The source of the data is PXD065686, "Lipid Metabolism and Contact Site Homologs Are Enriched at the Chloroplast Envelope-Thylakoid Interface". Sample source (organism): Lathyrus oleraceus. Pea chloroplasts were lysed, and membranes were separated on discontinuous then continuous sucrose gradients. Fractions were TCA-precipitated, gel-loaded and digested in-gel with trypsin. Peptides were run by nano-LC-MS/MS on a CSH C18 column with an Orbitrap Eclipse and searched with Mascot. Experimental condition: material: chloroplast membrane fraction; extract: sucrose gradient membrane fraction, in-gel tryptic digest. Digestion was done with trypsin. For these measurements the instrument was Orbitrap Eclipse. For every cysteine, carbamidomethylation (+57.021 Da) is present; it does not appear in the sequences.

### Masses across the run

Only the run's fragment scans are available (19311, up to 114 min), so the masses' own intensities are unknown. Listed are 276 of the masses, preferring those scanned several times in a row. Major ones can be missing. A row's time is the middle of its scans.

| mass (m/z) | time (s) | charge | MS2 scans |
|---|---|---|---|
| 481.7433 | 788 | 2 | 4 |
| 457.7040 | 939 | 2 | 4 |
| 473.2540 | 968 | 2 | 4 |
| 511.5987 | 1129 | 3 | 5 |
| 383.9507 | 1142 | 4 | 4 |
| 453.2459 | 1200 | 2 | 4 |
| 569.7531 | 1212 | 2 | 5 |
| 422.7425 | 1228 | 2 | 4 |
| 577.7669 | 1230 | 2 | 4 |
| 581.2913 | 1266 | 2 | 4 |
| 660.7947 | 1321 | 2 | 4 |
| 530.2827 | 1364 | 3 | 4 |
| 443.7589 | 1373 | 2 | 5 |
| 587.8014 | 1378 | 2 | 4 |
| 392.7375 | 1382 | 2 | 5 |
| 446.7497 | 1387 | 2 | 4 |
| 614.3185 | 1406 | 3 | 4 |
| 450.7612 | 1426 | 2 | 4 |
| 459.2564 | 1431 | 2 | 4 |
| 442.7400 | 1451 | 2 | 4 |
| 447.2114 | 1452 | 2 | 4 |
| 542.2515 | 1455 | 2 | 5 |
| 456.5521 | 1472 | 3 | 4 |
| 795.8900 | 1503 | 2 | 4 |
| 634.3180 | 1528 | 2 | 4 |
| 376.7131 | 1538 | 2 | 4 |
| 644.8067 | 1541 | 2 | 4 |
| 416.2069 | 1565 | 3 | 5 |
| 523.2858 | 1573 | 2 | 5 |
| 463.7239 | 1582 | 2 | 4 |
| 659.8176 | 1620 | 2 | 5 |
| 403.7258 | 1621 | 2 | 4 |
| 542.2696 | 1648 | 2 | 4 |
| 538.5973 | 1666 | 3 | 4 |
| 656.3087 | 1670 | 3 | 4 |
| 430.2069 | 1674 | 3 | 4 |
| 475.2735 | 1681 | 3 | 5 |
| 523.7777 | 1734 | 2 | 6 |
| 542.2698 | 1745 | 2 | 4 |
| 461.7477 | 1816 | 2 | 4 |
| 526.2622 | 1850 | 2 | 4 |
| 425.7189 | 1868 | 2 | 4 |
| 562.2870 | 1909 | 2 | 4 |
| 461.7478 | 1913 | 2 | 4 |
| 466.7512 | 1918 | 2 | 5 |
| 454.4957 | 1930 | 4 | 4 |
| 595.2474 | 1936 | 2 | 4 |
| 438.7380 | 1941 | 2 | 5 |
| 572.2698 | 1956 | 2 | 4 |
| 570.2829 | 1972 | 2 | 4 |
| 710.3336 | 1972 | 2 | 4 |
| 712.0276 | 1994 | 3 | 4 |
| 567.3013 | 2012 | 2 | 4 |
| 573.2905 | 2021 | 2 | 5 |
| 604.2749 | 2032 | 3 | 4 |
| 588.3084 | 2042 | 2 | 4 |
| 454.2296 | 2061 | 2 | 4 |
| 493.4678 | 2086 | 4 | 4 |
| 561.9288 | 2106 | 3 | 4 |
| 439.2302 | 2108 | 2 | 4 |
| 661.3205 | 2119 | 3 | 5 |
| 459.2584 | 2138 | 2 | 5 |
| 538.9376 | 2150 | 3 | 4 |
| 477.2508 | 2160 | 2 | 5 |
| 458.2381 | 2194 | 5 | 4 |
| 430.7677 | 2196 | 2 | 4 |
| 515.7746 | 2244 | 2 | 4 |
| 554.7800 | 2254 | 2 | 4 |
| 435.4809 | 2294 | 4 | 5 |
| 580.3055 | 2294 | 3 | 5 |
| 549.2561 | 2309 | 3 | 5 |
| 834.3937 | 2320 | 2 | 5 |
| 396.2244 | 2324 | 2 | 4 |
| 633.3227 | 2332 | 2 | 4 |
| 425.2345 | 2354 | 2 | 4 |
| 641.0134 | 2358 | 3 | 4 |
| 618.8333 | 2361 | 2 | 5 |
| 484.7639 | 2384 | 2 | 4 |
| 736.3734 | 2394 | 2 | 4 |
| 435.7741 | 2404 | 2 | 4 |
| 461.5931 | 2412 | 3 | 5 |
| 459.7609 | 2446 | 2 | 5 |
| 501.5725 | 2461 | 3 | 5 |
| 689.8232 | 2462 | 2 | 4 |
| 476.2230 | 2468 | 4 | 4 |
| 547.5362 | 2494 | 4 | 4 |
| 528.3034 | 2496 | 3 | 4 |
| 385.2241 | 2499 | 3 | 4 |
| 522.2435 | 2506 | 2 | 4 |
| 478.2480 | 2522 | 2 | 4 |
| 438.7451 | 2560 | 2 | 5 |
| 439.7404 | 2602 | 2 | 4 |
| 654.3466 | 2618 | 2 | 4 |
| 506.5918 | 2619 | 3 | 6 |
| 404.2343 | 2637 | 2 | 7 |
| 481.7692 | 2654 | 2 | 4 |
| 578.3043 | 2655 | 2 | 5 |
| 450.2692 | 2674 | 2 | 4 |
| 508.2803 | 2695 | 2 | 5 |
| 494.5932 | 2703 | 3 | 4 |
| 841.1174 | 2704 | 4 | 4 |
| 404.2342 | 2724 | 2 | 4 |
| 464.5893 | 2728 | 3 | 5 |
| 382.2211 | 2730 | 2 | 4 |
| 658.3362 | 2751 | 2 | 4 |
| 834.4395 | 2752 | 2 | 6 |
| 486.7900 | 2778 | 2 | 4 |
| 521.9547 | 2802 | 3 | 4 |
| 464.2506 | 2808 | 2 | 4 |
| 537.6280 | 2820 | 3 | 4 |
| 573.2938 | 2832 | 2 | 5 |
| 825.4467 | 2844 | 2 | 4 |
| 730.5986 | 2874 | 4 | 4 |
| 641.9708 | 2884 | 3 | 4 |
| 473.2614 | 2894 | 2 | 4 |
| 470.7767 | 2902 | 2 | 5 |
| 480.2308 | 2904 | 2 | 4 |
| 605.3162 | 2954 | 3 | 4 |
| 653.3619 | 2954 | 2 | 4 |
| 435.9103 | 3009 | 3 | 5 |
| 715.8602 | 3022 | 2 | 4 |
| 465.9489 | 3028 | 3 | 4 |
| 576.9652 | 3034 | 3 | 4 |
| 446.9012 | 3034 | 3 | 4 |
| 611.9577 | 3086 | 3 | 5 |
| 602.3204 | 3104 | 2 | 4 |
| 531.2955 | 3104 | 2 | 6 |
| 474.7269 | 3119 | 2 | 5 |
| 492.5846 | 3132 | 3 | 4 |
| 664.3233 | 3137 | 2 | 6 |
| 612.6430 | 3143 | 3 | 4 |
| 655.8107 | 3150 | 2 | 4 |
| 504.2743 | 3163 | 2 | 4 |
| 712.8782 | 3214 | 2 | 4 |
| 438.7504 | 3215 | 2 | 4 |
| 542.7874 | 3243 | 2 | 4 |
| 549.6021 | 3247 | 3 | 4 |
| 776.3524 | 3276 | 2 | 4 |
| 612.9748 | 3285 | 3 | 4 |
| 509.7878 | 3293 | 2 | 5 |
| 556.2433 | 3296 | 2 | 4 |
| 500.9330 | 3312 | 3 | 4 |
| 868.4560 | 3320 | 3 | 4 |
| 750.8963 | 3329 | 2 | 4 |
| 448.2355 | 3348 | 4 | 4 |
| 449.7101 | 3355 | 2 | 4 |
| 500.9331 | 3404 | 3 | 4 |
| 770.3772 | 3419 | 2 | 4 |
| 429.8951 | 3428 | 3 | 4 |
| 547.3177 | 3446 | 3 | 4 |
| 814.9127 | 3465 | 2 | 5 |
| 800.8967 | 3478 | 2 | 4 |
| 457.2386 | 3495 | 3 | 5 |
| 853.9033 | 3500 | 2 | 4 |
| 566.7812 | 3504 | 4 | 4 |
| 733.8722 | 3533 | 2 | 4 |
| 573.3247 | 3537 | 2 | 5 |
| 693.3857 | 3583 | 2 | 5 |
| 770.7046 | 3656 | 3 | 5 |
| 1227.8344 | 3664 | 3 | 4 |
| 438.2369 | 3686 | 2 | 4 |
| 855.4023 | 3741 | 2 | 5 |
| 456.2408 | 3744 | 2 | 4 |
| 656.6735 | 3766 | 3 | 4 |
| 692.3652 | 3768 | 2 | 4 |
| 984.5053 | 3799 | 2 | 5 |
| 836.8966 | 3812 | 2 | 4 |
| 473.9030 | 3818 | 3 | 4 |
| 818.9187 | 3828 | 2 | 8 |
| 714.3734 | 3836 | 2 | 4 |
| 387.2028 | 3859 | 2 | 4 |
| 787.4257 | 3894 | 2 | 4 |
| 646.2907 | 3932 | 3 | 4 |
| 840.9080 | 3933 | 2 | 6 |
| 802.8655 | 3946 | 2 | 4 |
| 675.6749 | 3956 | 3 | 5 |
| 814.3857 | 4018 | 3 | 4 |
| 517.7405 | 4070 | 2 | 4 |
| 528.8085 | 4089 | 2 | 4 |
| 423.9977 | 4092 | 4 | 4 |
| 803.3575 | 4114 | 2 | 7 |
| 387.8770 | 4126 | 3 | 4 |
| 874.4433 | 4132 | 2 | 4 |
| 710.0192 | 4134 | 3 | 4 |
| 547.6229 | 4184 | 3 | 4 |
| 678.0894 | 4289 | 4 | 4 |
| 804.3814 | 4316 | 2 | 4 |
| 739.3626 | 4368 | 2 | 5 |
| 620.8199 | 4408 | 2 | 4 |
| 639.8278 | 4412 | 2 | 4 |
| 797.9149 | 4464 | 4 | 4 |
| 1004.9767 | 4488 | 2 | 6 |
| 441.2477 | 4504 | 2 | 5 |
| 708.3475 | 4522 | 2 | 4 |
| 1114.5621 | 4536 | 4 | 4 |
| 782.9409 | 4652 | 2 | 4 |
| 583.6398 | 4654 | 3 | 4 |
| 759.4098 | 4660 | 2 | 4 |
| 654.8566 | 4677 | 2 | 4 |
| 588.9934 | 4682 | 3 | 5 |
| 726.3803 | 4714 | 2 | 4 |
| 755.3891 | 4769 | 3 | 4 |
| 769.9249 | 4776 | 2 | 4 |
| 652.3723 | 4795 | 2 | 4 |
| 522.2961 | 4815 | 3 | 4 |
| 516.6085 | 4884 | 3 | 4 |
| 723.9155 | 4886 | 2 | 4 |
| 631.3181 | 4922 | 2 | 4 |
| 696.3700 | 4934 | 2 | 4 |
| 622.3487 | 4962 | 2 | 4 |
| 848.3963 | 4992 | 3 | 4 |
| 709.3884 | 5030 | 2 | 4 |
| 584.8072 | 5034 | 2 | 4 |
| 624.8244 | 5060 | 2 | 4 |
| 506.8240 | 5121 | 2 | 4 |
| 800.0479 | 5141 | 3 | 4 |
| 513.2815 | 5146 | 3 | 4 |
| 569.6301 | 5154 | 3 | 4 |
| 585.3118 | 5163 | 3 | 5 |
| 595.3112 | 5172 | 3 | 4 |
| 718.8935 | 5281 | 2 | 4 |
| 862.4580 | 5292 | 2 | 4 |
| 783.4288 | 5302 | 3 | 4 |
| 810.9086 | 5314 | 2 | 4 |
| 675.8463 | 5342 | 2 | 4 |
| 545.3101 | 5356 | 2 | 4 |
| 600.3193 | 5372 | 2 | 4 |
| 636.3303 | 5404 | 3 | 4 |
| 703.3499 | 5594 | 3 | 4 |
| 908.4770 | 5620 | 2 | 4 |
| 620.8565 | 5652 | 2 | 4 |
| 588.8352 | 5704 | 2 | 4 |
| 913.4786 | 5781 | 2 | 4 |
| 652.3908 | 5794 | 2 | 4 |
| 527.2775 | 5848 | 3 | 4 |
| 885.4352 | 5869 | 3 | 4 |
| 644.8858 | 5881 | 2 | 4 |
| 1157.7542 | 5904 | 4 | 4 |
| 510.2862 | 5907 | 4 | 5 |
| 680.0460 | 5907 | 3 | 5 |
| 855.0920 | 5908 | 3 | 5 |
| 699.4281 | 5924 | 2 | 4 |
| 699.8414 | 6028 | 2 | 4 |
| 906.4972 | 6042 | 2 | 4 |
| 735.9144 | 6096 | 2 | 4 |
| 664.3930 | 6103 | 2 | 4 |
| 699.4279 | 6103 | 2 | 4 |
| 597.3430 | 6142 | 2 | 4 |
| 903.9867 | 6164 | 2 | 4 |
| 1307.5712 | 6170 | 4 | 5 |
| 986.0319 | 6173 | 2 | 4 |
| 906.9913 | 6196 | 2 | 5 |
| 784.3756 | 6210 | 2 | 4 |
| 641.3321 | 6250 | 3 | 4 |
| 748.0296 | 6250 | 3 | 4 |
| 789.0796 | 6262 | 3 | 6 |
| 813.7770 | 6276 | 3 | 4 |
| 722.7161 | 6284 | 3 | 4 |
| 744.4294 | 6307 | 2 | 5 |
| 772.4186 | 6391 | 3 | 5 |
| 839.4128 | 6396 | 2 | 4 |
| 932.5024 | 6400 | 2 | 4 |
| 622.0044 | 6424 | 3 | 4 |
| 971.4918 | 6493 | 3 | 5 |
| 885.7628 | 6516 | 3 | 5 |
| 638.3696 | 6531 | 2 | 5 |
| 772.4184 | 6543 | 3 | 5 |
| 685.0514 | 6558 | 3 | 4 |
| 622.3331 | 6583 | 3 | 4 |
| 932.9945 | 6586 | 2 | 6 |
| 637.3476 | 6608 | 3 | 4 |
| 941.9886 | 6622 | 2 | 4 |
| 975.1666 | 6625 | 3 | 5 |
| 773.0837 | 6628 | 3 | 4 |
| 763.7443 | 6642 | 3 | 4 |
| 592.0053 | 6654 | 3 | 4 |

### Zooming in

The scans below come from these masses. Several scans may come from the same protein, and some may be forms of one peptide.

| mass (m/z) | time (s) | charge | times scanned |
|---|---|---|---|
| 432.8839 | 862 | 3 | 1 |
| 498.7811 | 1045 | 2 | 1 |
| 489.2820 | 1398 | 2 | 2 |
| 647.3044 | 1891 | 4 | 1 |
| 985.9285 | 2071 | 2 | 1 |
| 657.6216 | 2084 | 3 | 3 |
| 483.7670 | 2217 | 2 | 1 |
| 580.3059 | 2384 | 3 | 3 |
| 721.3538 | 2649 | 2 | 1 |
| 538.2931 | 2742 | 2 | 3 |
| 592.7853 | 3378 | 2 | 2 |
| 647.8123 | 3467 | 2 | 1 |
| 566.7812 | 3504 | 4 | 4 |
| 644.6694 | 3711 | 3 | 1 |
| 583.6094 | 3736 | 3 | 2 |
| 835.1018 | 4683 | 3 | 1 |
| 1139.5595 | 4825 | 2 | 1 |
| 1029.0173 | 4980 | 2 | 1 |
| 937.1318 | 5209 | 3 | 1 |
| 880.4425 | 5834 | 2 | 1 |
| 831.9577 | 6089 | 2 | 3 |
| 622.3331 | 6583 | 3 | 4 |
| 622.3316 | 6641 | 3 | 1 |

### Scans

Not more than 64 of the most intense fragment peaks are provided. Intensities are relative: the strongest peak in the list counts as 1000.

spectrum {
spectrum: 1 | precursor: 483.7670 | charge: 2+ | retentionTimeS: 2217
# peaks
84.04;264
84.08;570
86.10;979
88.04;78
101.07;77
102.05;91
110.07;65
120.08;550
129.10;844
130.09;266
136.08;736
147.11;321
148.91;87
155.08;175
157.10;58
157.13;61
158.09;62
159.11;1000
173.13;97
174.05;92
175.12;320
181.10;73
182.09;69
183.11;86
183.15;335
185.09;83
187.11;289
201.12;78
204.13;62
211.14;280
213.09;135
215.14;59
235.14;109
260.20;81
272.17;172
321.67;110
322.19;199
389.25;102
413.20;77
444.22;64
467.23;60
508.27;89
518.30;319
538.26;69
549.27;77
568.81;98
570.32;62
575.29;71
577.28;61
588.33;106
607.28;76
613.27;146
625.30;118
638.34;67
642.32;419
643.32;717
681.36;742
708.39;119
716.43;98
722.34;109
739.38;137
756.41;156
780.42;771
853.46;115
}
Peak assignments:
175.12	y1+ +R
389.25	y3+ +TL
518.30	y4+ +E
681.36	y5+ +Y
780.42	y6+ +V
187.11	b2+ +SV
158.09	y1-NH3+
159.11	a2+
84.04	imm E-H2O
86.10	imm L/I
102.05	imm E
136.08	imm Y
Best match: SVVYETLR (high)
Protein: Uncharacterized protein (KIW84_057316, A0A9D5ANP0)

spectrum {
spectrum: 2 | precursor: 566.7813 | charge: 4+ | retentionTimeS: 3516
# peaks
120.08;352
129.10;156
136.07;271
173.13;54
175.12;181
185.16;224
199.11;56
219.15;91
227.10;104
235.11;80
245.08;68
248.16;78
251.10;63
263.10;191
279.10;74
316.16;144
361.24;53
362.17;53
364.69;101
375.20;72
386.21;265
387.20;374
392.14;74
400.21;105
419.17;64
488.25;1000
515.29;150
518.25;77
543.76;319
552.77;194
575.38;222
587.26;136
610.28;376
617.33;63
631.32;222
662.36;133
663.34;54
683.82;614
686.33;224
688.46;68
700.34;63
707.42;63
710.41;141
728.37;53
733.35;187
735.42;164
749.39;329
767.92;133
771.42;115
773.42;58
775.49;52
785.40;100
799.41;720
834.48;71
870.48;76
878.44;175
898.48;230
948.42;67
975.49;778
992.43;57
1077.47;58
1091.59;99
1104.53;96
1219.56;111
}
Peak assignments:
175.12	y1+ +R
387.20	y3+ +PD
515.29	y4+ +K
662.36	y5+ +F
749.39	y6+ +S
375.20	y6++
878.44	y7+ +E
975.49	y8+ +P
488.25	y8++
1104.53	y9+ +E
552.77	y9++
1219.56	y10+ +D
610.28	y10++
683.82	y11++ +F
733.35	y12++ +V
631.32	b5+
316.16	b5++
728.37	b6+ +P
364.69	b6++
799.41	b7+ +A
400.21	b7++
898.48	b8+ +V
543.76	y9-H2O++
735.42	b7-CH4SO+
834.48	b8-CH4SO+
185.16	a2+
771.42	a7+
870.48	a8+
199.11	internal EP-CO
227.10	internal EP
235.11	internal SF
245.08	internal DE
263.10	internal FD
362.17	internal VFD
392.14	internal FDE
419.17	internal M(ox)RD
120.08	imm F
Best match: LVM(ox)RDPAVFDEPESFKPDR (high)
Protein: Uncharacterized protein (KIW84_057316, A0A9D5ANP0)
Further peaks fit a co-eluting peptide: YDSIKGDGSSITLLTK, 3+, precursor 566.64. Ions: y2+ 248.16, b2+ 279.10, y3+ 361.24, y5+ 575.38, y6+ 688.46, y7+ 775.49, y11+ 1091.59

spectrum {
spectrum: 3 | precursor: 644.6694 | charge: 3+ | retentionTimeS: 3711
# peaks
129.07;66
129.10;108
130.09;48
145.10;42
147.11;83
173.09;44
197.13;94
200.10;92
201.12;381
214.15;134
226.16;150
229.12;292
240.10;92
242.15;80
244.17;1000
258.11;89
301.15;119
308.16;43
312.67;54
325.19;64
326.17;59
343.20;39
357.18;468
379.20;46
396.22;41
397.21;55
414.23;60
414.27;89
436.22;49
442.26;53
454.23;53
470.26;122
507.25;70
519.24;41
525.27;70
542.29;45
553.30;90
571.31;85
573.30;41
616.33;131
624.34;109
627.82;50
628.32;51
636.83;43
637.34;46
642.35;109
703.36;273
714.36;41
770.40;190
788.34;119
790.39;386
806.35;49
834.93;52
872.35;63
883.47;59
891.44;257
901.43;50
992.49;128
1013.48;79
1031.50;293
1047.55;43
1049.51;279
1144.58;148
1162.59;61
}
Peak assignments:
147.11	y1+ +K
244.17	y2+ +P
414.27	y4+ +GI
616.33	y6+ +SD
703.36	y7+ +S
790.39	y8+ +S
891.44	y9+ +T
992.49	y10+ +T
1049.51	y11+ +G
1162.59	y12+ +L
229.12	b2+ +VE
357.18	b3+ +Q
470.26	b4+ +I
571.31	b5+ +T
642.35	b6+ +A
770.40	b7+ +Q
129.10	y1-H2O+
130.09	y1-NH3+
226.16	y2-H2O+
1031.50	y11-H2O+
1144.58	y12-H2O+
636.83	y13-H2O++
553.30	b5-H2O+
624.34	b6-H2O+
201.12	a2+
145.10	internal TA-CO
173.09	internal TA
200.10	internal AQ
214.15	internal QI-CO
240.10	internal EQ-H2O
242.15	internal QI
258.11	internal EQ
301.15	internal TAQ
325.19	internal QIT-H2O
343.20	internal QIT
Best match: VEQITAQLGTTSSSDGIPK (high)
Protein: Carbonic anhydrase, chloroplastic (P17067)

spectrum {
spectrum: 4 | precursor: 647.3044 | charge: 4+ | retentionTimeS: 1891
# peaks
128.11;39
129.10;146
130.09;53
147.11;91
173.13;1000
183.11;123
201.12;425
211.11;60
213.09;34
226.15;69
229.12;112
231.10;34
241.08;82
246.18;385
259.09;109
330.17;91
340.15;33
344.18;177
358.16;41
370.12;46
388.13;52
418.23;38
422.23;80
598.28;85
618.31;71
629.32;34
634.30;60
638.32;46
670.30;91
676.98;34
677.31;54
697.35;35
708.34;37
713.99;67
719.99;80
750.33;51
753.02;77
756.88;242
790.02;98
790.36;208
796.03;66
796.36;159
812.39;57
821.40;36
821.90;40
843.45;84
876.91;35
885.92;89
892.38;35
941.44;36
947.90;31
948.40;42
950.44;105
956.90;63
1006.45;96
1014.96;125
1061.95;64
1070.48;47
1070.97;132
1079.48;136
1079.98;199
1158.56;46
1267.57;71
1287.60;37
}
Peak assignments:
147.11	y1+ +K
246.18	y2+ +V
418.23	y4+ +GD
618.31	y6+ +AE
843.45	y8+ +PK
422.23	y8++
1158.56	y11+ +GEE
1287.60	y12+ +E
756.88	y14++ +PK
821.40	y15++ +E
885.92	y16++ +E
950.44	y17++ +E
1014.96	y18++ +E
676.98	y18+++
1079.48	y19++ +E
719.99	y19+++
753.02	y20+++ +V
796.03	y21+++ +E
201.12	b2+ +TV
330.17	b3+ +E
129.10	y1-H2O+
130.09	y1-NH3+
344.18	y3-NH3+
812.39	y15-H2O++
876.91	y16-H2O++
941.44	y17-H2O++
1006.45	y18-NH3++
1070.48	y19-H2O++
1070.97	y19-NH3++
183.11	b2-H2O+
173.13	a2+
211.11	internal VE-H2O
226.15	internal PK
229.12	internal VE
231.10	internal EE-CO
241.08	internal EE-H2O
259.09	internal EE
340.15	internal EVE-H2O
358.16	internal EVE
370.12	internal EEE-H2O
388.13	internal EEE
598.28	internal PKAEGD
670.30	internal PKEGEE
677.31	y18+++ M+1
796.36	y21+++ M+1
821.90	y15++ M+1
1079.98	y19++ M+1
Best match: TVEVEEEEEPKEGEEPKAEGDVK (high)
Protein: Histidine kinase/HSP90-like ATPase domain-containing protein (KIW84_022757, A0A9D4YFN9)

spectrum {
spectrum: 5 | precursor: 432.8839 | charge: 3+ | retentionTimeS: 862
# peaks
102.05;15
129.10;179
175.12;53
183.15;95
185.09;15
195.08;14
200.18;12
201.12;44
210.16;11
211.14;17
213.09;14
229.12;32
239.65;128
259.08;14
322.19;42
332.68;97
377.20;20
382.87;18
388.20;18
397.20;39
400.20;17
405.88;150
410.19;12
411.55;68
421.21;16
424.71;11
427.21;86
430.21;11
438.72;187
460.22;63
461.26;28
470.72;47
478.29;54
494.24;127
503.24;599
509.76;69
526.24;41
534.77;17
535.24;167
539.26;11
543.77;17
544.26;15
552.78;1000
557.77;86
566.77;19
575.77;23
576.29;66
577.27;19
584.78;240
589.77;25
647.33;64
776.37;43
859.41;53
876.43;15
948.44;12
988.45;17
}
Peak assignments:
175.12	y1+ +R
322.19	y2+ +F
478.29	y3+ +R
239.65	y3++
332.68	y5++ +AD
397.20	y6++ +E
470.72	y7++ +M(ox)
535.24	y8++ +E
584.78	y9++ +V
461.26	y3-NH3+
576.29	y4-NH3+
647.33	y5-NH3+
776.37	y6-NH3+
388.20	y6-H2O++
876.43	y7-CH4SO+
438.72	y7-CH4SO++
503.24	y8-CH4SO++
526.24	y8-H2O++
552.78	y9-CH4SO++
575.77	y9-H2O++
210.16	b2-H2O+
211.14	b2-NH3+
200.18	a2+
411.55	p-CH4SO+++
427.21	p-NH3+++
102.05	imm E
Best match: KVEM(ox)EADRFR (high)
Protein: ATP synthase subunit b, chloroplastic (atpF, P08214)

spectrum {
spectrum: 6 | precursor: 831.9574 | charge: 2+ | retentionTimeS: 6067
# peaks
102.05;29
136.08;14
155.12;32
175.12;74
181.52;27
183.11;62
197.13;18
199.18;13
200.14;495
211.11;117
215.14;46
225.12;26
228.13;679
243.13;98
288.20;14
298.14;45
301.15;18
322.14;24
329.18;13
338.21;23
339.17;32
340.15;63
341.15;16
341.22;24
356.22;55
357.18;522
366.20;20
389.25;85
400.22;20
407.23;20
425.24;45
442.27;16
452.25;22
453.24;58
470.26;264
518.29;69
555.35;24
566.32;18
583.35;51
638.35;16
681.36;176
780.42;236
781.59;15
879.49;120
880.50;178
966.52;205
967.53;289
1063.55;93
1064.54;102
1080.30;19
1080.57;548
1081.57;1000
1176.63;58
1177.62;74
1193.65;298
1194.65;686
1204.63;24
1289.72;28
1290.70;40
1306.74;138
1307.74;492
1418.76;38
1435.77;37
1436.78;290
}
Against scan 1, this peptide measures about 696.38 Da heavier. Recurring here: that scan's y1+, y3+, y4+, y5+ and y6+.
Peak assignments:
175.12	y1+ +R
288.20	y2+ +L
389.25	y3+ +T
518.29	y4+ +E
681.36	y5+ +Y
780.42	y6+ +V
879.49	y7+ +V
966.52	y8+ +S
1080.57	y9+ +N
1193.65	y10+ +I
1306.74	y11+ +L
1435.77	y12+ +E
228.13	b2+ +NL
357.18	b3+ +E
470.26	b4+ +L
583.35	b5+ +I
1063.55	y9-NH3+
1176.63	y10-NH3+
1289.72	y11-NH3+
1418.76	y12-NH3+
211.11	b2-NH3+
339.17	b3-H2O+
340.15	b3-NH3+
452.25	b4-H2O+
453.24	b4-NH3+
566.32	b5-NH3+
200.14	a2+
329.18	a3+
442.27	a4+
555.35	a5+
197.13	internal TL-H2O
215.14	internal TL
225.12	internal LE-H2O
243.13	internal LE
301.15	internal NSV
338.21	internal LEL-H2O
341.22	internal LIN
356.22	internal LEL
400.22	internal NSVV
102.05	imm E
136.08	imm Y
1064.54	y9-NH3+ M+1
1177.62	y10-NH3+ M+1
Best match: NLELINSVVYETLR (high)
Protein: Uncharacterized protein (KIW84_057316, A0A9D5ANP0)

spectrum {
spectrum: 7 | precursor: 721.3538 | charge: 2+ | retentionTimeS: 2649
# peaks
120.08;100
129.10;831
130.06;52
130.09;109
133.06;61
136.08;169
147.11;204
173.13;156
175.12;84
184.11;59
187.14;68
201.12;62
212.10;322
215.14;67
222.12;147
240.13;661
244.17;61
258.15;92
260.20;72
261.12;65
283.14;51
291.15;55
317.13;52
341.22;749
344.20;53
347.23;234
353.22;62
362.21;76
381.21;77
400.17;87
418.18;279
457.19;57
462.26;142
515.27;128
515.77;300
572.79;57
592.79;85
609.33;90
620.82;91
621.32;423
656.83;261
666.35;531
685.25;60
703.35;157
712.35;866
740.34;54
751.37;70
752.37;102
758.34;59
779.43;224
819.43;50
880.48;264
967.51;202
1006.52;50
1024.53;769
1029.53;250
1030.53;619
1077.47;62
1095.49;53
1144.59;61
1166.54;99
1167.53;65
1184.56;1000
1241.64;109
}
Peak assignments:
147.11	y1+ +K
260.20	y2+ +L
347.23	y3+ +S
462.26	y4+ +D
609.33	y5+ +F
666.35	y6+ +G
779.43	y7+ +L
880.48	y8+ +T
967.51	y9+ +S
1024.53	y10+ +G
1184.56	y11+ +C
592.79	y11++
656.83	y12++ +K
258.15	b2+ +EK
418.18	b3+ +C
129.10	y1-H2O+
130.09	y1-NH3+
381.21	y7-H2O++
1006.52	y10-H2O+
1166.54	y11-H2O+
1167.53	y11-NH3+
240.13	b2-H2O+
400.17	b3-H2O+
457.19	b4-H2O+
758.34	b7-H2O+
1077.47	b10-H2O+
712.35	p-H2O++
173.13	internal SL-CO
187.14	internal TL-CO
201.12	internal SL
215.14	internal TL
120.08	imm F
Best match: EKCGSTLGFDSLK (high)
Protein: Uncharacterized protein (KIW84_057316, A0A9D5ANP0)

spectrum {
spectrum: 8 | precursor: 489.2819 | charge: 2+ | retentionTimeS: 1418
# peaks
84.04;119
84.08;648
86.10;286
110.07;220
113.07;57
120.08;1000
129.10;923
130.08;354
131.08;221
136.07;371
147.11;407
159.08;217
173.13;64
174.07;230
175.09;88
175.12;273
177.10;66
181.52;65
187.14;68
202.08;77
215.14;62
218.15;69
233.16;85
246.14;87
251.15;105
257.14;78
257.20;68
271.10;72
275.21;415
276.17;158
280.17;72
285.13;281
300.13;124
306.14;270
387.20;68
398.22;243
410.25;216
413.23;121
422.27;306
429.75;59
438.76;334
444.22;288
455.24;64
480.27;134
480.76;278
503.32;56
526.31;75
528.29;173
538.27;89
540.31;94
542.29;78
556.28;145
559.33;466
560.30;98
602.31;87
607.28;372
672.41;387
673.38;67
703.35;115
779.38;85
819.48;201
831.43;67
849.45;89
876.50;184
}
Peak assignments:
147.11	y1+ +K
275.21	y2+ +K
422.27	y3+ +F
559.33	y4+ +H
280.17	y4++
672.41	y5+ +L
819.48	y6+ +F
410.25	y6++
876.50	y7+ +G
438.76	y7++
159.08	b2+ +TG
306.14	b3+ +F
556.28	b5+ +LH
703.35	b6+ +F
129.10	y1-H2O+
130.08	y1-NH3+
257.20	y2-H2O+
538.27	b5-H2O+
131.08	a2+
528.29	a5+
480.27	p-H2O++
251.15	internal LH
257.14	internal HF-CO
276.17	internal FK
285.13	internal HF
398.22	internal FLH
413.23	internal HFK
455.24	internal GFLH
526.31	internal LHFK
84.08	imm K-NH3
86.10	imm L/I
110.07	imm H
120.08	imm F
Best match: TGFLHFKK (high)
Protein: Carbonic anhydrase, chloroplastic (P17067)

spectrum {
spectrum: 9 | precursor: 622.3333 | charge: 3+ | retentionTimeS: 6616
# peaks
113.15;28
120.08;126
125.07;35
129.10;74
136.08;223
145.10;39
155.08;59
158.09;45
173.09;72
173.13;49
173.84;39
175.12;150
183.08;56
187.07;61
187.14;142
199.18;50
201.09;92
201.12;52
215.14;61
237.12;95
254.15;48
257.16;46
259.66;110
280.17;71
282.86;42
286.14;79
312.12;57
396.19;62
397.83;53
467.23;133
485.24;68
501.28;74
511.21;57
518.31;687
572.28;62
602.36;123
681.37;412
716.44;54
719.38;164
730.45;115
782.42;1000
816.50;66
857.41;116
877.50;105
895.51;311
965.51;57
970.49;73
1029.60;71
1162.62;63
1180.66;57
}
Peak assignments:
175.12	y1+ +R
518.31	y4+ +PFV
259.66	y4++
681.37	y5+ +Y
782.42	y6+ +T
895.51	y7+ +L
201.09	b2+ +EA
485.24	b5+ +VNA
857.41	b9+
970.49	b10+ +L
158.09	y1-NH3+
257.16	y2-NH3+
501.28	y4-NH3+
877.50	y7-H2O+
1162.62	y10-H2O+
183.08	b2-H2O+
396.19	b4-H2O+
467.23	b5-H2O+
173.09	a2+
173.13	internal SL-CO
187.14	internal LT-CO
201.12	internal SL
215.14	internal LT
286.14	internal LGN(deam)
120.08	imm F
136.08	imm Y
Best match: EAVNASLGN(deam)LLTYPFVR (fairly high)
Protein: Carbonic anhydrase, chloroplastic (P17067)

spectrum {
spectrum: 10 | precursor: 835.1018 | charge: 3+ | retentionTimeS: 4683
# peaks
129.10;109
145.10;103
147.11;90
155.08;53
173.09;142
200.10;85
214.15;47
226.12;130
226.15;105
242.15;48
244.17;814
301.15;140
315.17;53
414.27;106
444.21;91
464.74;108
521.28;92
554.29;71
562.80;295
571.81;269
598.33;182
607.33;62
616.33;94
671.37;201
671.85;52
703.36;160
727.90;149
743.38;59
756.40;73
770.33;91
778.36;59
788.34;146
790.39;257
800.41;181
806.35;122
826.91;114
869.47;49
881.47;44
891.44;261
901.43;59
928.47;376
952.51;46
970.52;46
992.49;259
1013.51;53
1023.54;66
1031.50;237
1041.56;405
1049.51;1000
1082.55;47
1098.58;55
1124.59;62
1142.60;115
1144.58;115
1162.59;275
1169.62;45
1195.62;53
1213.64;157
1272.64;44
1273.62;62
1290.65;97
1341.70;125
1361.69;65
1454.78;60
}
Compared with scan 3, this peptide measures about 571.30 Da heavier. Recurring here: that scan's y4+, y6+, y7+, y8+, y9+, y10+, y11+ and y12+. Moved by the same mass: that scan's b2+ to 800.41 (b8+ here), b3+ to 928.47 (b9+ here), b4+ to 1041.56 (b10+ here), b5+ to 1142.60 (b11+ here), b6+ to 1213.64 (b12+ here).
Peak assignments:
147.11	y1+ +K
244.17	y2+ +P
414.27	y4+ +GI
616.33	y6+ +SD
703.36	y7+ +S
790.39	y8+ +S
891.44	y9+ +T
992.49	y10+ +T
1049.51	y11+ +G
1162.59	y12+ +L
1290.65	y13+ +Q
1361.69	y14+ +A
173.09	b2+ +AT
315.17	b4+ +AA
444.21	b5+ +E
671.37	b7+ +KV
800.41	b8+ +E
928.47	b9+ +Q
464.74	b9++
1041.56	b10+ +I
521.28	b10++
1142.60	b11+ +T
571.81	b11++
1213.64	b12+ +A
607.33	b12++
1341.70	b13+ +Q
1454.78	b14+ +L
727.90	b14++
129.10	y1-H2O+
226.15	y2-H2O+
1031.50	y11-H2O+
1144.58	y12-H2O+
1272.64	y13-H2O+
1273.62	y13-NH3+
155.08	b2-H2O+
226.12	b3-H2O+
554.29	b6-H2O+
1023.54	b10-H2O+
1124.59	b11-H2O+
562.80	b11-H2O++
1195.62	b12-H2O+
145.10	a2+
200.10	internal AQ
214.15	internal QI-CO
242.15	internal QI
301.15	internal TAQ
Best match: ATAAEKVEQITAQLGTTSSSDGIPK (high)
Protein: Carbonic anhydrase, chloroplastic (P17067)

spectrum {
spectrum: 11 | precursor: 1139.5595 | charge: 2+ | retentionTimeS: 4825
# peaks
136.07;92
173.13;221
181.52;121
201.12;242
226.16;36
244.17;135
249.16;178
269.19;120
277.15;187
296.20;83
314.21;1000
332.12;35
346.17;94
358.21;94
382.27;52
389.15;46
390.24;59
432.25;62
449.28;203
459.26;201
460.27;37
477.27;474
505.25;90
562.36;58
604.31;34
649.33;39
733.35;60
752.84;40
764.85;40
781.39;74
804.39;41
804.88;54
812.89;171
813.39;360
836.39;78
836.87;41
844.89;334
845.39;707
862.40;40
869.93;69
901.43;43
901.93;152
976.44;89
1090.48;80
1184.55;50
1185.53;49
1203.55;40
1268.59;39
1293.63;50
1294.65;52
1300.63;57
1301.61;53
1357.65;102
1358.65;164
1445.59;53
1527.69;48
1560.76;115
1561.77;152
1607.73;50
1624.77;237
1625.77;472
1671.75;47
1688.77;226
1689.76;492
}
Peak assignments:
244.17	y2+ +PK
358.21	y3+ +N
505.25	y4+ +M(ox)
604.31	y5+ +V
733.35	y6+ +E
862.40	y7+ +E
976.44	y8+ +N
1090.48	y9+ +N
1300.63	y11+ +PL
1357.65	y12+ +G
752.84	y13++ +M(ox)
1688.77	y15+ +PS
844.89	y15++
901.43	y16++ +I
201.12	b2+ +SI
314.21	b3+ +L
477.27	b4+ +Y
226.16	y2-H2O+
1624.77	y15-CH4SO+
1671.75	y15-NH3+
812.89	y15-CH4SO++
296.20	b3-H2O+
459.26	b4-H2O+
173.13	a2+
449.28	a4+
249.16	internal LY-CO
277.15	internal LY
389.15	internal PSM(ox)G
390.24	internal ILY
136.07	imm Y
1358.65	y12+ M+1
Best match: SILYIPSM(ox)GPLNNEEVM(ox)NPK (high)
Protein: Histidine kinase/HSP90-like ATPase domain-containing protein (KIW84_022757, A0A9D4YFN9)

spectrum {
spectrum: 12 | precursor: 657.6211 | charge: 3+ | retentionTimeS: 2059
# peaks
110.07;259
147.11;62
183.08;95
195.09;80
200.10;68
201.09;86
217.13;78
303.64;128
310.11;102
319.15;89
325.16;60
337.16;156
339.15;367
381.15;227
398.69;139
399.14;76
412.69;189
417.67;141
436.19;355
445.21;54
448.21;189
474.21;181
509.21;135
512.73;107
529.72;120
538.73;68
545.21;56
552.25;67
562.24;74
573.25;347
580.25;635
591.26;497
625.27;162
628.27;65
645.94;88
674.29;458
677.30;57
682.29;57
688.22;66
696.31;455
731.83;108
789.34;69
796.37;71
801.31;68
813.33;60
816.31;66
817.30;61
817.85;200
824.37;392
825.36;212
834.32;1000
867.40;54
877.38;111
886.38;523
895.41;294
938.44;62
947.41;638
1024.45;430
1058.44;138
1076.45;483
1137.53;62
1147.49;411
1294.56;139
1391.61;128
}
Peak assignments:
147.11	y1+ +K
436.19	y3+ +CE
573.25	y4+ +H
674.29	y5+ +T
834.32	y6+ +C
417.67	y6++
947.41	y7+ +L
474.21	y7++
1076.45	y8+ +E
538.73	y8++
1147.49	y9+ +A
1294.56	y10+ +F
1391.61	y11+ +P
696.31	y11++
731.83	y12++ +A
789.34	y13++ +D
817.85	y14++ +G
886.38	y15++ +H
591.26	y15+++
200.10	b2+ +AQ
337.16	b3+ +H
509.21	b5+ +GD
580.25	b6+ +A
677.30	b7+ +P
339.15	b7++
824.37	b8+ +F
412.69	b8++
895.41	b9+ +A
448.21	b9++
1024.45	b10+ +E
512.73	b10++
1137.53	b11+ +L
816.31	y6-H2O+
817.30	y6-NH3+
1058.44	y8-H2O+
529.72	y8-H2O++
183.08	b2-NH3+
319.15	b3-H2O+
562.24	b6-H2O+
552.25	a6+
796.37	a8+
195.09	internal HG
201.09	internal AE
310.11	internal HGD
381.15	internal HGDA
399.14	internal CTH
445.21	internal PFAE
110.07	imm H
Best match: AQHGDAPFAELCTHCEK (high)
Protein: Carbonic anhydrase, chloroplastic (P17067)

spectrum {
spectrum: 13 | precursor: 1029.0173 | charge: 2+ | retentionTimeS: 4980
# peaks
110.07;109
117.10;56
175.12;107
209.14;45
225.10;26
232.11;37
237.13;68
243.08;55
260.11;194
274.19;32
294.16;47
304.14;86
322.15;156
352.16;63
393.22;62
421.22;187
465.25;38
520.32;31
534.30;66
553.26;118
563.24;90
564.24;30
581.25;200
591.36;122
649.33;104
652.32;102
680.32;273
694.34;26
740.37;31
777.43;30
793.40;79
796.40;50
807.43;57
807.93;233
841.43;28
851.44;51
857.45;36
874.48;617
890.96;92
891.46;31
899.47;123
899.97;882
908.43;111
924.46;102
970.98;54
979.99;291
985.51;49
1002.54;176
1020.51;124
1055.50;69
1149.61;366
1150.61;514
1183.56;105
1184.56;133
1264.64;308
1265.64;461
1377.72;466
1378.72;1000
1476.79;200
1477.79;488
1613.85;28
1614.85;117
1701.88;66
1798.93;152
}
Peak assignments:
175.12	y1+ +R
274.19	y2+ +V
520.32	y4+ +FV
591.36	y5+ +A
777.43	y7+ +GE
874.48	y8+ +P
1002.54	y9+ +Q
1149.61	y10+ +F
1264.64	y11+ +D
1377.72	y12+ +L
1476.79	y13+ +V
1613.85	y14+ +H
807.43	y14++
899.47	y16++ +PS
260.11	b2+ +VC
581.25	b5+ +PSH
680.32	b6+ +V
793.40	b7+ +L
908.43	b8+ +D
1055.50	b9+ +F
1183.56	b10+ +Q
857.45	y8-NH3+
985.51	y9-NH3+
563.24	b5-H2O+
232.11	a2+
553.26	a5+
652.32	a6+
1020.51	p-NH3++
209.14	internal HV-CO
225.10	internal SH
237.13	internal HV
304.14	internal PSH-H2O
322.15	internal PSH
421.22	internal PSHV
465.25	internal HVLD
534.30	internal PSHVL
649.33	internal PSHVLD
110.07	imm H
1150.61	y10+ M+1
1184.56	b10+ M+1
1265.64	y11+ M+1
Best match: VCPSHVLDFQPGEAFVVR (high)
Protein: Carbonic anhydrase, chloroplastic (P17067)

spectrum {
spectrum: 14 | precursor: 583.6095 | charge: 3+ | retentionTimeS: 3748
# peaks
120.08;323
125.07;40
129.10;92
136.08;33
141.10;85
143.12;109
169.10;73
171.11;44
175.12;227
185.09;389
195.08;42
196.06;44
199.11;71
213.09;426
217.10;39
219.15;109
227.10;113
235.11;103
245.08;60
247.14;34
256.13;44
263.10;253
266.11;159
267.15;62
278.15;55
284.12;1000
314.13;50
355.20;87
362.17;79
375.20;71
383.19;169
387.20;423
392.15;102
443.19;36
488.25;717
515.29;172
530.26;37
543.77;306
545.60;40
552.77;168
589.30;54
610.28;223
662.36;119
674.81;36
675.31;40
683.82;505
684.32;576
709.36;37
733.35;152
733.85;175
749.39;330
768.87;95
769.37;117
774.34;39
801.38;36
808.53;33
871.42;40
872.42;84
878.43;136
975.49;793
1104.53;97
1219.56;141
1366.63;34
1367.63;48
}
Relative to scan 2, this peptide measures about 515.29 Da lighter. Shared peaks include scan 2's y8+, y8++, y9+, y9++, y10+, y10++, y11++ and y12++. Shifted by that mass: scan 2's b6+ to 213.09 (b2+ here), b7+ to 284.12 (b3+ here), b8+ to 383.19 (b4+ here).
Peak assignments:
175.12	y1+ +R
387.20	y3+ +PD
515.29	y4+ +K
662.36	y5+ +F
749.39	y6+ +S
375.20	y6++
878.43	y7+ +E
975.49	y8+ +P
488.25	y8++
1104.53	y9+ +E
552.77	y9++
1219.56	y10+ +D
610.28	y10++
1366.63	y11+ +F
683.82	y11++
733.35	y12++ +V
768.87	y13++ +A
213.09	b2+ +DP
284.12	b3+ +A
383.19	b4+ +V
530.26	b5+ +F
774.34	b7+ +DE
543.77	y9-H2O++
674.81	y11-H2O++
195.08	b2-H2O+
266.11	b3-H2O+
185.09	a2+
256.13	a3+
355.20	a4+
141.10	internal PA-CO
143.12	internal AV-CO
169.10	internal PA
171.11	internal AV
199.11	internal EP-CO
217.10	internal SF-H2O
219.15	internal VF-CO
227.10	internal EP
235.11	internal SF
245.08	internal DE
247.14	internal VF
263.10	internal FD
314.13	internal PES
362.17	internal VFD
392.15	internal FDE
589.30	internal PESFK
120.08	imm F
675.31	y11-H2O++ M+1
684.32	y11++ M+1
733.85	y12++ M+1
769.37	y13++ M+1
1367.63	y11+ M+1
Best match: DPAVFDEPESFKPDR (high)
Protein: Uncharacterized protein (KIW84_057316, A0A9D5ANP0)

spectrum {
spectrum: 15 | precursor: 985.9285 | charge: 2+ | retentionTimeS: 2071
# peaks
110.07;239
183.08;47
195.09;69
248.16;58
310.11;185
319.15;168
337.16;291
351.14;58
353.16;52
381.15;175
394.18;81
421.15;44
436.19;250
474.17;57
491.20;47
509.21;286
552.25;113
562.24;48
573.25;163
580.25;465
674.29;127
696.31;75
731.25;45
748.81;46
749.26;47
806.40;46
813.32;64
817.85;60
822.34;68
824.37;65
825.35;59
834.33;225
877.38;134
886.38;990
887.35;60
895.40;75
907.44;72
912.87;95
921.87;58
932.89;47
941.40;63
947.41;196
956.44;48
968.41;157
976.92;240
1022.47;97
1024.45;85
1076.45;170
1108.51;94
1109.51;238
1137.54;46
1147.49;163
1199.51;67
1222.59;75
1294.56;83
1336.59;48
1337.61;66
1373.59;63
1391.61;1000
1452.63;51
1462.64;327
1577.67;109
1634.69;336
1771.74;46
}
The same neutral mass as scan 12, at another charge and at about the same time. The peaks in common include scan 12's y7+, y8+, y9+, y10+, y11+, y11++, y14++ and y15++.
Peak assignments:
436.19	y3+ +CEK
573.25	y4+ +H
674.29	y5+ +T
834.33	y6+ +C
947.41	y7+ +L
1076.45	y8+ +E
1147.49	y9+ +A
1294.56	y10+ +F
1391.61	y11+ +P
696.31	y11++
1462.64	y12+ +A
1577.67	y13+ +D
1634.69	y14+ +G
817.85	y14++
1771.74	y15+ +H
886.38	y15++
337.16	b3+ +AQH
394.18	b4+ +G
509.21	b5+ +D
580.25	b6+ +A
824.37	b8+ +PF
895.40	b9+ +A
1024.45	b10+ +E
1137.54	b11+ +L
912.87	b16++
1373.59	y11-H2O+
877.38	y15-H2O++
941.40	y16-H2O++
183.08	b2-NH3+
319.15	b3-H2O+
491.20	b5-H2O+
562.24	b6-H2O+
552.25	a6+
976.92	p-H2O++
195.09	internal HG
310.11	internal HGD
381.15	internal HGDA
110.07	imm H
Best match: AQHGDAPFAELCTHCEK (high)
Protein: Carbonic anhydrase, chloroplastic (P17067)

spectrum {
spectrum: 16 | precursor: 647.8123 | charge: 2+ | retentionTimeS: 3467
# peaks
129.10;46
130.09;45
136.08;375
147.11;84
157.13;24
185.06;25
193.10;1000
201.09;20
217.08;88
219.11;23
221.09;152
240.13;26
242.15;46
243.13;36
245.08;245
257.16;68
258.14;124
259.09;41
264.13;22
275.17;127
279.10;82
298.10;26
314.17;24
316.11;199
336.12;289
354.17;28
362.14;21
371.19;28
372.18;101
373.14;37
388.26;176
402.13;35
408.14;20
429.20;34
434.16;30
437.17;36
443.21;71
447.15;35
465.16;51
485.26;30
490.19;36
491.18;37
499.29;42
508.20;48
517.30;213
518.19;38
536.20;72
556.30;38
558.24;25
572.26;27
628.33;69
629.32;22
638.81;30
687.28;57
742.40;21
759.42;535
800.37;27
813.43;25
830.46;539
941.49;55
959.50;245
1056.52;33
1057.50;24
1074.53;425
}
Peak assignments:
147.11	y1+ +K
275.17	y2+ +Q
388.26	y3+ +L
517.30	y4+ +E
759.42	y6+ +IE
830.46	y7+ +A
959.50	y8+ +E
1074.53	y9+ +D
221.09	b2+ +GY
336.12	b3+ +D
465.16	b4+ +E
536.20	b5+ +A
129.10	y1-H2O+
130.09	y1-NH3+
257.16	y2-H2O+
258.14	y2-NH3+
499.29	y4-H2O+
628.33	y5-H2O+
629.32	y5-NH3+
742.40	y6-NH3+
813.43	y7-NH3+
941.49	y8-H2O+
1056.52	y9-H2O+
1057.50	y9-NH3+
447.15	b4-H2O+
518.19	b5-H2O+
193.10	a2+
437.17	a4+
508.20	a5+
638.81	p-H2O++
201.09	internal EA
217.08	internal DE-CO
242.15	internal LQ
243.13	internal IE
245.08	internal DE
259.09	internal EE
279.10	internal YD
298.10	internal DEA-H2O
314.17	internal EAI
316.11	internal DEA
354.17	internal IEE-H2O
371.19	internal ELQ
372.18	internal IEE
408.14	internal YDE
429.20	internal DEAI
443.21	internal EAIE
485.26	internal IEEL
136.08	imm Y
Best match: GYDEAIEELQK (high)
Protein: Carbonic anhydrase, chloroplastic (P17067)

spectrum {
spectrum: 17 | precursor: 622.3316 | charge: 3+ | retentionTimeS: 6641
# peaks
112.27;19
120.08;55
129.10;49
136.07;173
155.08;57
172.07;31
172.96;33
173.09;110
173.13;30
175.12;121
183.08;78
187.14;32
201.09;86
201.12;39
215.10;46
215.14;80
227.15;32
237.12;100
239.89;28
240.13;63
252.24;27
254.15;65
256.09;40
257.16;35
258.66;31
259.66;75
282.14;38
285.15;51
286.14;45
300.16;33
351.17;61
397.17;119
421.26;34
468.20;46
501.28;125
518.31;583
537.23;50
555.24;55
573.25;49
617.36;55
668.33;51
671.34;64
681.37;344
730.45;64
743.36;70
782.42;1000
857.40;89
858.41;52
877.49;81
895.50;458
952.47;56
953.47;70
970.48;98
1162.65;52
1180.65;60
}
Same precursor as scan 9 and at about the same time. A modification may sit on another residue here, which would move the fragments between the two sites. Recurring here: that scan's b9+, b10+, y1+, y4+, y4++, y5+, y6+ and y7+.
Peak assignments:
175.12	y1+ +R
421.26	y3+ +FV
518.31	y4+ +P
259.66	y4++
681.37	y5+ +Y
782.42	y6+ +T
895.50	y7+ +L
201.09	b2+ +EA
300.16	b3+ +V
573.25	b6+ +N(deam)AS
743.36	b8+ +LG
857.40	b9+ +N
970.48	b10+ +L
257.16	y2-NH3+
501.28	y4-NH3+
877.49	y7-H2O+
183.08	b2-H2O+
282.14	b3-H2O+
397.17	b4-H2O+
468.20	b5-H2O+
555.24	b6-H2O+
668.33	b7-H2O+
952.47	b10-H2O+
173.09	a2+
172.07	internal GN
173.13	internal SL-CO
187.14	internal LT-CO
201.12	internal SL
215.10	internal VN(deam)
215.14	internal LT
285.15	internal LGN
286.14	internal AVN(deam)
120.08	imm F
136.07	imm Y
Best match: EAVN(deam)ASLGNLLTYPFVR (high)
Protein: Carbonic anhydrase, chloroplastic (P17067)

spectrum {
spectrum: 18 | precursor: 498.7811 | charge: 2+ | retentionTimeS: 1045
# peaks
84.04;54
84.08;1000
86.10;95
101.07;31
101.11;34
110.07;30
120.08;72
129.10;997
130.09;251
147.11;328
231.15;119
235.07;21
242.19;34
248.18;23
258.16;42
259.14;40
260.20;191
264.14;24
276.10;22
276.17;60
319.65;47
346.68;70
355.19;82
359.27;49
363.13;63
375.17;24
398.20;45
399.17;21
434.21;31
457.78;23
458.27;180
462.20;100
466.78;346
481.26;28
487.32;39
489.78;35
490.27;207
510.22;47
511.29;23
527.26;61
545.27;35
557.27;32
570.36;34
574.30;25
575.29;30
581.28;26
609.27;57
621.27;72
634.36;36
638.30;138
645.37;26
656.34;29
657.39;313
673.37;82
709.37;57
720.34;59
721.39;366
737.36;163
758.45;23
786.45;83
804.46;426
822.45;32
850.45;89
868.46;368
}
Peak assignments:
147.11	y1+ +K
260.20	y2+ +L
359.27	y3+ +V
487.32	y4+ +Q
634.36	y5+ +M(ox)
721.39	y6+ +S
868.46	y7+ +F
276.17	b2+ +KF
638.30	b5+ +SM(ox)Q
319.65	b5++
737.36	b6+ +V
850.45	b7+ +L
129.10	y1-H2O+
130.09	y1-NH3+
242.19	y2-H2O+
570.36	y5-CH4SO+
657.39	y6-CH4SO+
804.46	y7-CH4SO+
258.16	b2-H2O+
259.14	b2-NH3+
574.30	b5-CH4SO+
621.27	b5-NH3+
673.37	b6-CH4SO+
720.34	b6-NH3+
786.45	b7-CH4SO+
101.11	a1+
248.18	a2+
709.37	a6+
822.45	a7+
466.78	p-CH4SO++
489.78	p-H2O++
490.27	p-NH3++
363.13	internal SM(ox)Q
375.17	internal M(ox)QV
462.20	internal SM(ox)QV
84.04	imm Q-NH3
84.08	imm K-NH3
86.10	imm L/I
101.07	imm Q
120.08	imm F
Best match: KFSM(ox)QVLK (high)
Protein: Uncharacterized protein (KIW84_057316, A0A9D5ANP0)

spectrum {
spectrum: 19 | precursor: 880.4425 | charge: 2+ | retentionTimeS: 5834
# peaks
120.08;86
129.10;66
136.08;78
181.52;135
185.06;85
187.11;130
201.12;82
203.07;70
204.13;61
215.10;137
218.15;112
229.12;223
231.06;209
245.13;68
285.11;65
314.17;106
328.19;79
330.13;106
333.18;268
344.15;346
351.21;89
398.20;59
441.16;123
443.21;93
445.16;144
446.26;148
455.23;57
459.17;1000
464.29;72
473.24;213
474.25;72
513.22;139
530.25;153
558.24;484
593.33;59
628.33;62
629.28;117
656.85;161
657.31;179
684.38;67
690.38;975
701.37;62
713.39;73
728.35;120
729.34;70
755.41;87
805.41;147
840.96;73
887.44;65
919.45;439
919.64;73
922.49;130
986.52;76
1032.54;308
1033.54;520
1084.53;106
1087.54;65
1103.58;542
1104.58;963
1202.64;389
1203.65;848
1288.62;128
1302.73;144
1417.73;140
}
Peak assignments:
218.15	y2+ +AK
333.18	y3+ +D
446.26	y4+ +I
593.33	y5+ +F
690.38	y6+ +P
805.41	y7+ +D
919.45	y8+ +N
1032.54	y9+ +I
1103.58	y10+ +A
1202.64	y11+ +V
231.06	b2+ +DD
344.15	b3+ +I
459.17	b4+ +D
558.24	b5+ +V
657.31	b6+ +V
728.35	b7+ +A
129.10	y1-H2O+
201.12	y2-NH3+
441.16	b4-H2O+
203.07	a2+
530.25	a5+
187.11	internal DV-CO
215.10	internal DV
229.12	internal DI
245.13	internal PF
314.17	internal DVV
328.19	internal IDV
443.21	internal DIDV
473.24	internal DPFI
120.08	imm F
Best match: DDIDVVAINDPFIDAK (high)
Protein: Glyceraldehyde-3-phosphate dehydrogenase (KIW84_010293, A0A9D5BDK3)

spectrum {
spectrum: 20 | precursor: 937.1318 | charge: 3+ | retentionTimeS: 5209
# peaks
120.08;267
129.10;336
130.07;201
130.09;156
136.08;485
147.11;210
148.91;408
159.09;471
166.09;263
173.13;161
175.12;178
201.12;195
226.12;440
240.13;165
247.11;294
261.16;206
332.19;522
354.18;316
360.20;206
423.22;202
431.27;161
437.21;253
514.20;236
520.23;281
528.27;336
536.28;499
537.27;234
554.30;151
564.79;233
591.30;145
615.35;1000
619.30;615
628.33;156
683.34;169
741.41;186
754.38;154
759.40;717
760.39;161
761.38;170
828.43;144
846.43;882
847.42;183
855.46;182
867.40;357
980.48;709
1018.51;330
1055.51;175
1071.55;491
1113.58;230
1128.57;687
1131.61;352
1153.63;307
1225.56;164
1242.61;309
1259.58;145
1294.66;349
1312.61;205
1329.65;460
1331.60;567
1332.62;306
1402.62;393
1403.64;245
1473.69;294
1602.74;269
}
Peak assignments:
147.11	y1+ +K
261.16	y2+ +N
332.19	y3+ +A
431.27	y4+ +V
615.35	y6+ +PS
759.40	y8+ +GS
846.43	y9+ +S
1071.55	y11+ +PQ
536.28	y11++
1128.57	y12+ +G
564.79	y12++
1242.61	y13+ +N
1329.65	y14+ +S
628.33	b6+
741.41	b7+ +L
855.46	b8+ +N
1018.51	b9+ +Y
1131.61	b10+ +L
1294.66	b11+ +Y
129.10	y1-H2O+
130.09	y1-NH3+
828.43	y9-H2O+
1225.56	y13-NH3+
1312.61	y14-NH3+
240.13	b2-H2O+
1113.58	b10-H2O+
226.12	internal PQ
136.08	imm Y
159.09	imm W
Best match: EKGAELLNYLYWSNGPQSGSPSVANK (high)
Protein: Uncharacterized protein (KIW84_057316, A0A9D5ANP0)

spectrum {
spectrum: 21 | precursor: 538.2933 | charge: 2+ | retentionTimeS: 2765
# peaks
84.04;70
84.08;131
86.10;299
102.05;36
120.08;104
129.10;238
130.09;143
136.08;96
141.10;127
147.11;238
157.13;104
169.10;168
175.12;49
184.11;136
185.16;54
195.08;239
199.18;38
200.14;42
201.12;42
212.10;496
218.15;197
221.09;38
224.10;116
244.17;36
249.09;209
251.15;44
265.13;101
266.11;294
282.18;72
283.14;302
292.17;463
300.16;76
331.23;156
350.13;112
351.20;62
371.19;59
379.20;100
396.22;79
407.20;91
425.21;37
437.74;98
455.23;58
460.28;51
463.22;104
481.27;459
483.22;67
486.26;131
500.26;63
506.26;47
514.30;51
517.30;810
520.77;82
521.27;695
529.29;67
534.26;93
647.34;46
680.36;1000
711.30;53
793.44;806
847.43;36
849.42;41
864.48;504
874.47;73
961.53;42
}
Peak assignments:
147.11	y1+ +K
218.15	y2+ +A
331.23	y3+ +L
460.28	y4+ +E
517.30	y5+ +G
680.36	y6+ +Y
793.44	y7+ +L
864.48	y8+ +A
961.53	y9+ +P
481.27	y9++
212.10	b2+ +NP
283.14	b3+ +A
396.22	b4+ +L
129.10	y1-H2O+
130.09	y1-NH3+
200.14	y2-H2O+
201.12	y2-NH3+
195.08	b2-NH3+
265.13	b3-H2O+
266.11	b3-NH3+
379.20	b4-NH3+
184.11	a2+
529.29	p-H2O++
141.10	internal PA-CO
169.10	internal PA
221.09	internal YG
282.18	internal PAL
300.16	internal GEL
350.13	internal YGE
371.19	internal GELA
463.22	internal LYGE
84.04	imm E-H2O
84.08	imm K-NH3
86.10	imm L/I
102.05	imm E
136.08	imm Y
Best match: NPALYGELAK (high)
Protein: Carbonic anhydrase, chloroplastic (P17067)

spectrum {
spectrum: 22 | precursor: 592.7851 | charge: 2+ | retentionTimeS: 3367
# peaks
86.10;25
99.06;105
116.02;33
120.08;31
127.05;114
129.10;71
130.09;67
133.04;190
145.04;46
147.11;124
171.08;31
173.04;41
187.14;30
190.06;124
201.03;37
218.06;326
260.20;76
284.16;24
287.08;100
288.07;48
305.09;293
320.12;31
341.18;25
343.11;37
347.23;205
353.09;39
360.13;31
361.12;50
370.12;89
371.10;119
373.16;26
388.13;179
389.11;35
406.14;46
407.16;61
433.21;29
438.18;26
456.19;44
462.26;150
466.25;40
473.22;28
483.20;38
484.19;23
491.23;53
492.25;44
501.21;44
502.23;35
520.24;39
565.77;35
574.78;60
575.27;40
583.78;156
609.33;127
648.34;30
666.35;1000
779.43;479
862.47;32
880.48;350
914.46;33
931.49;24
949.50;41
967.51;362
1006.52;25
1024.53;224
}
Against scan 7, this peptide measures about 257.14 Da lighter. Shared peaks include that scan's y3+, y4+, y5+, y6+, y7+, y8+, y9+ and y10+.
Peak assignments:
147.11	y1+ +K
260.20	y2+ +L
347.23	y3+ +S
462.26	y4+ +D
609.33	y5+ +F
666.35	y6+ +G
779.43	y7+ +L
880.48	y8+ +T
967.51	y9+ +S
1024.53	y10+ +G
218.06	b2+ +CG
305.09	b3+ +S
406.14	b4+ +T
129.10	y1-H2O+
130.09	y1-NH3+
648.34	y6-H2O+
862.47	y8-H2O+
949.50	y9-H2O+
1006.52	y10-H2O+
287.08	b3-H2O+
388.13	b4-H2O+
501.21	b5-H2O+
133.04	a1+
190.06	a2+
583.78	p-H2O++
320.12	internal GFD
407.16	internal GFDS
433.21	internal LGFD
86.10	imm L/I
120.08	imm F
Best match: CGSTLGFDSLK (high)
Protein: Uncharacterized protein (KIW84_057316, A0A9D5ANP0)

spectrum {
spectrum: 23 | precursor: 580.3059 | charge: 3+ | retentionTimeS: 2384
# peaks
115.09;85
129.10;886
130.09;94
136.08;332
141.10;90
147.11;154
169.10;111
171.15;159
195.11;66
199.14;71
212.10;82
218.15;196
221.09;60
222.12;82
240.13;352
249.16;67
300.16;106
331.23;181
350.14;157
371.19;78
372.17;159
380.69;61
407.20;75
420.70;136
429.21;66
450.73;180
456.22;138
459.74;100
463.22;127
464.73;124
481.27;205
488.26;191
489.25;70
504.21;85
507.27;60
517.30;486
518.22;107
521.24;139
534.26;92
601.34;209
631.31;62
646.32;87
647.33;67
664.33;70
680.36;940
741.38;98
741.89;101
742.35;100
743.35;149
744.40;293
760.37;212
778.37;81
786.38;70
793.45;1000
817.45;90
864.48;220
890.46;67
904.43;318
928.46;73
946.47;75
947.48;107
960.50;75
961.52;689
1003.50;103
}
Compared with scan 21, this peptide measures about 663.32 Da heavier. Shared peaks include that scan's y1+, y2+, y3+, y5+, y6+, y7+, y8+ and y9++. Moved by the same mass: that scan's b3+ to 946.47 (b8+ here).
Peak assignments:
147.11	y1+ +K
218.15	y2+ +A
331.23	y3+ +L
517.30	y5+ +GE
680.36	y6+ +Y
793.45	y7+ +L
864.48	y8+ +A
481.27	y9++ +P
741.38	y13++
664.33	b5+
778.37	b6+ +N
946.47	b8+ +PA
129.10	y1-H2O+
130.09	y1-NH3+
240.13	b2-H2O+
518.22	b4-H2O+
646.32	b5-H2O+
760.37	b6-H2O+
380.69	b6-H2O++
429.21	b7-H2O++
928.46	b8-H2O+
464.73	b8-H2O++
631.31	b11-H2O++
141.10	internal PA-CO
169.10	internal PA
212.10	internal NP
221.09	internal YG
300.16	internal GEL
350.14	internal YGE
371.19	internal GELA
407.20	internal KYD
463.22	internal LYGE
136.08	imm Y
741.89	y13++ M+1
Best match: EKYDKNPALYGELAK (high)
Protein: Carbonic anhydrase, chloroplastic (P17067)

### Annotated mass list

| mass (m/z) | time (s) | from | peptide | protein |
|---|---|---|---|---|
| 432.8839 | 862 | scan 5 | KVEM(ox)EADRFR | atpF |
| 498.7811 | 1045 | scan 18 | KFSM(ox)QVLK | Uncharacterized protein (A0A9D5ANP0) |
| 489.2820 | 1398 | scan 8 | TGFLHFKK | Carbonic anhydrase, chloroplastic (P17067) |
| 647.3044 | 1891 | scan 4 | TVEVEEEEEPKEGEEPKAEGDVK | Histidine kinase/HSP90-like ATPase domain-containing protein (A0A9D4YFN9) |
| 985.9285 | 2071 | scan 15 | AQHGDAPFAELCTHCEK | Carbonic anhydrase, chloroplastic (P17067) |
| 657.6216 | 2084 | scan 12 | AQHGDAPFAELCTHCEK | Carbonic anhydrase, chloroplastic (P17067) |
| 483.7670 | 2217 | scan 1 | SVVYETLR | Uncharacterized protein (A0A9D5ANP0) |
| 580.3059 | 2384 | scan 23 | EKYDKNPALYGELAK | Carbonic anhydrase, chloroplastic (P17067) |
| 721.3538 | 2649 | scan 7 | EKCGSTLGFDSLK | Uncharacterized protein (A0A9D5ANP0) |
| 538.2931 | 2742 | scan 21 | NPALYGELAK | Carbonic anhydrase, chloroplastic (P17067) |
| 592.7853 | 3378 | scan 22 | CGSTLGFDSLK | Uncharacterized protein (A0A9D5ANP0) |
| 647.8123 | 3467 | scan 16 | GYDEAIEELQK | Carbonic anhydrase, chloroplastic (P17067) |
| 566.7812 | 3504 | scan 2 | LVM(ox)RDPAVFDEPESFKPDR | Uncharacterized protein (A0A9D5ANP0) |
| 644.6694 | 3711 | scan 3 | VEQITAQLGTTSSSDGIPK | Carbonic anhydrase, chloroplastic (P17067) |
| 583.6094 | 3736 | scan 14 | DPAVFDEPESFKPDR | Uncharacterized protein (A0A9D5ANP0) |
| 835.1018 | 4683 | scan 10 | ATAAEKVEQITAQLGTTSSSDGIPK | Carbonic anhydrase, chloroplastic (P17067) |
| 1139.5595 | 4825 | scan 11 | SILYIPSM(ox)GPLNNEEVM(ox)NPK | Histidine kinase/HSP90-like ATPase domain-containing protein (A0A9D4YFN9) |
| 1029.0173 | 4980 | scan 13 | VCPSHVLDFQPGEAFVVR | Carbonic anhydrase, chloroplastic (P17067) |
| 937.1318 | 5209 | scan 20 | EKGAELLNYLYWSNGPQSGSPSVANK | Uncharacterized protein (A0A9D5ANP0) |
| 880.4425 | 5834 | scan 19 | DDIDVVAINDPFIDAK | Glyceraldehyde-3-phosphate dehydrogenase (A0A9D5BDK3) |
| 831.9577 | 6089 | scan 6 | NLELINSVVYETLR | Uncharacterized protein (A0A9D5ANP0) |
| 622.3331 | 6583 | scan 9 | EAVNASLGN(deam)LLTYPFVR | Carbonic anhydrase, chloroplastic (P17067) |
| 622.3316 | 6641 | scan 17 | EAVN(deam)ASLGNLLTYPFVR | Carbonic anhydrase, chloroplastic (P17067) |

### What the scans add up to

- Scans 1, 2, 6, 7, 14, 18, 20 and 22: 8 peptides of Uncharacterized protein (KIW84_057316, A0A9D5ANP0). These scans cover residues 155-162, 341-367, 406-424 and 428-453 of its 493 residues.
- Scans 3, 8, 9, 10, 12, 13, 15, 16, 17, 21 and 23: 9 peptides of Carbonic anhydrase, chloroplastic (P17067). These scans cover residues 73-83, 93-117, 126-148, 164-181 and 258-291 of its 328 residues.
- Scans 4 and 11: 2 peptides of Histidine kinase/HSP90-like ATPase domain-containing protein (KIW84_022757, A0A9D4YFN9). These scans cover residues 302-324 and 389-408 of its 795 residues.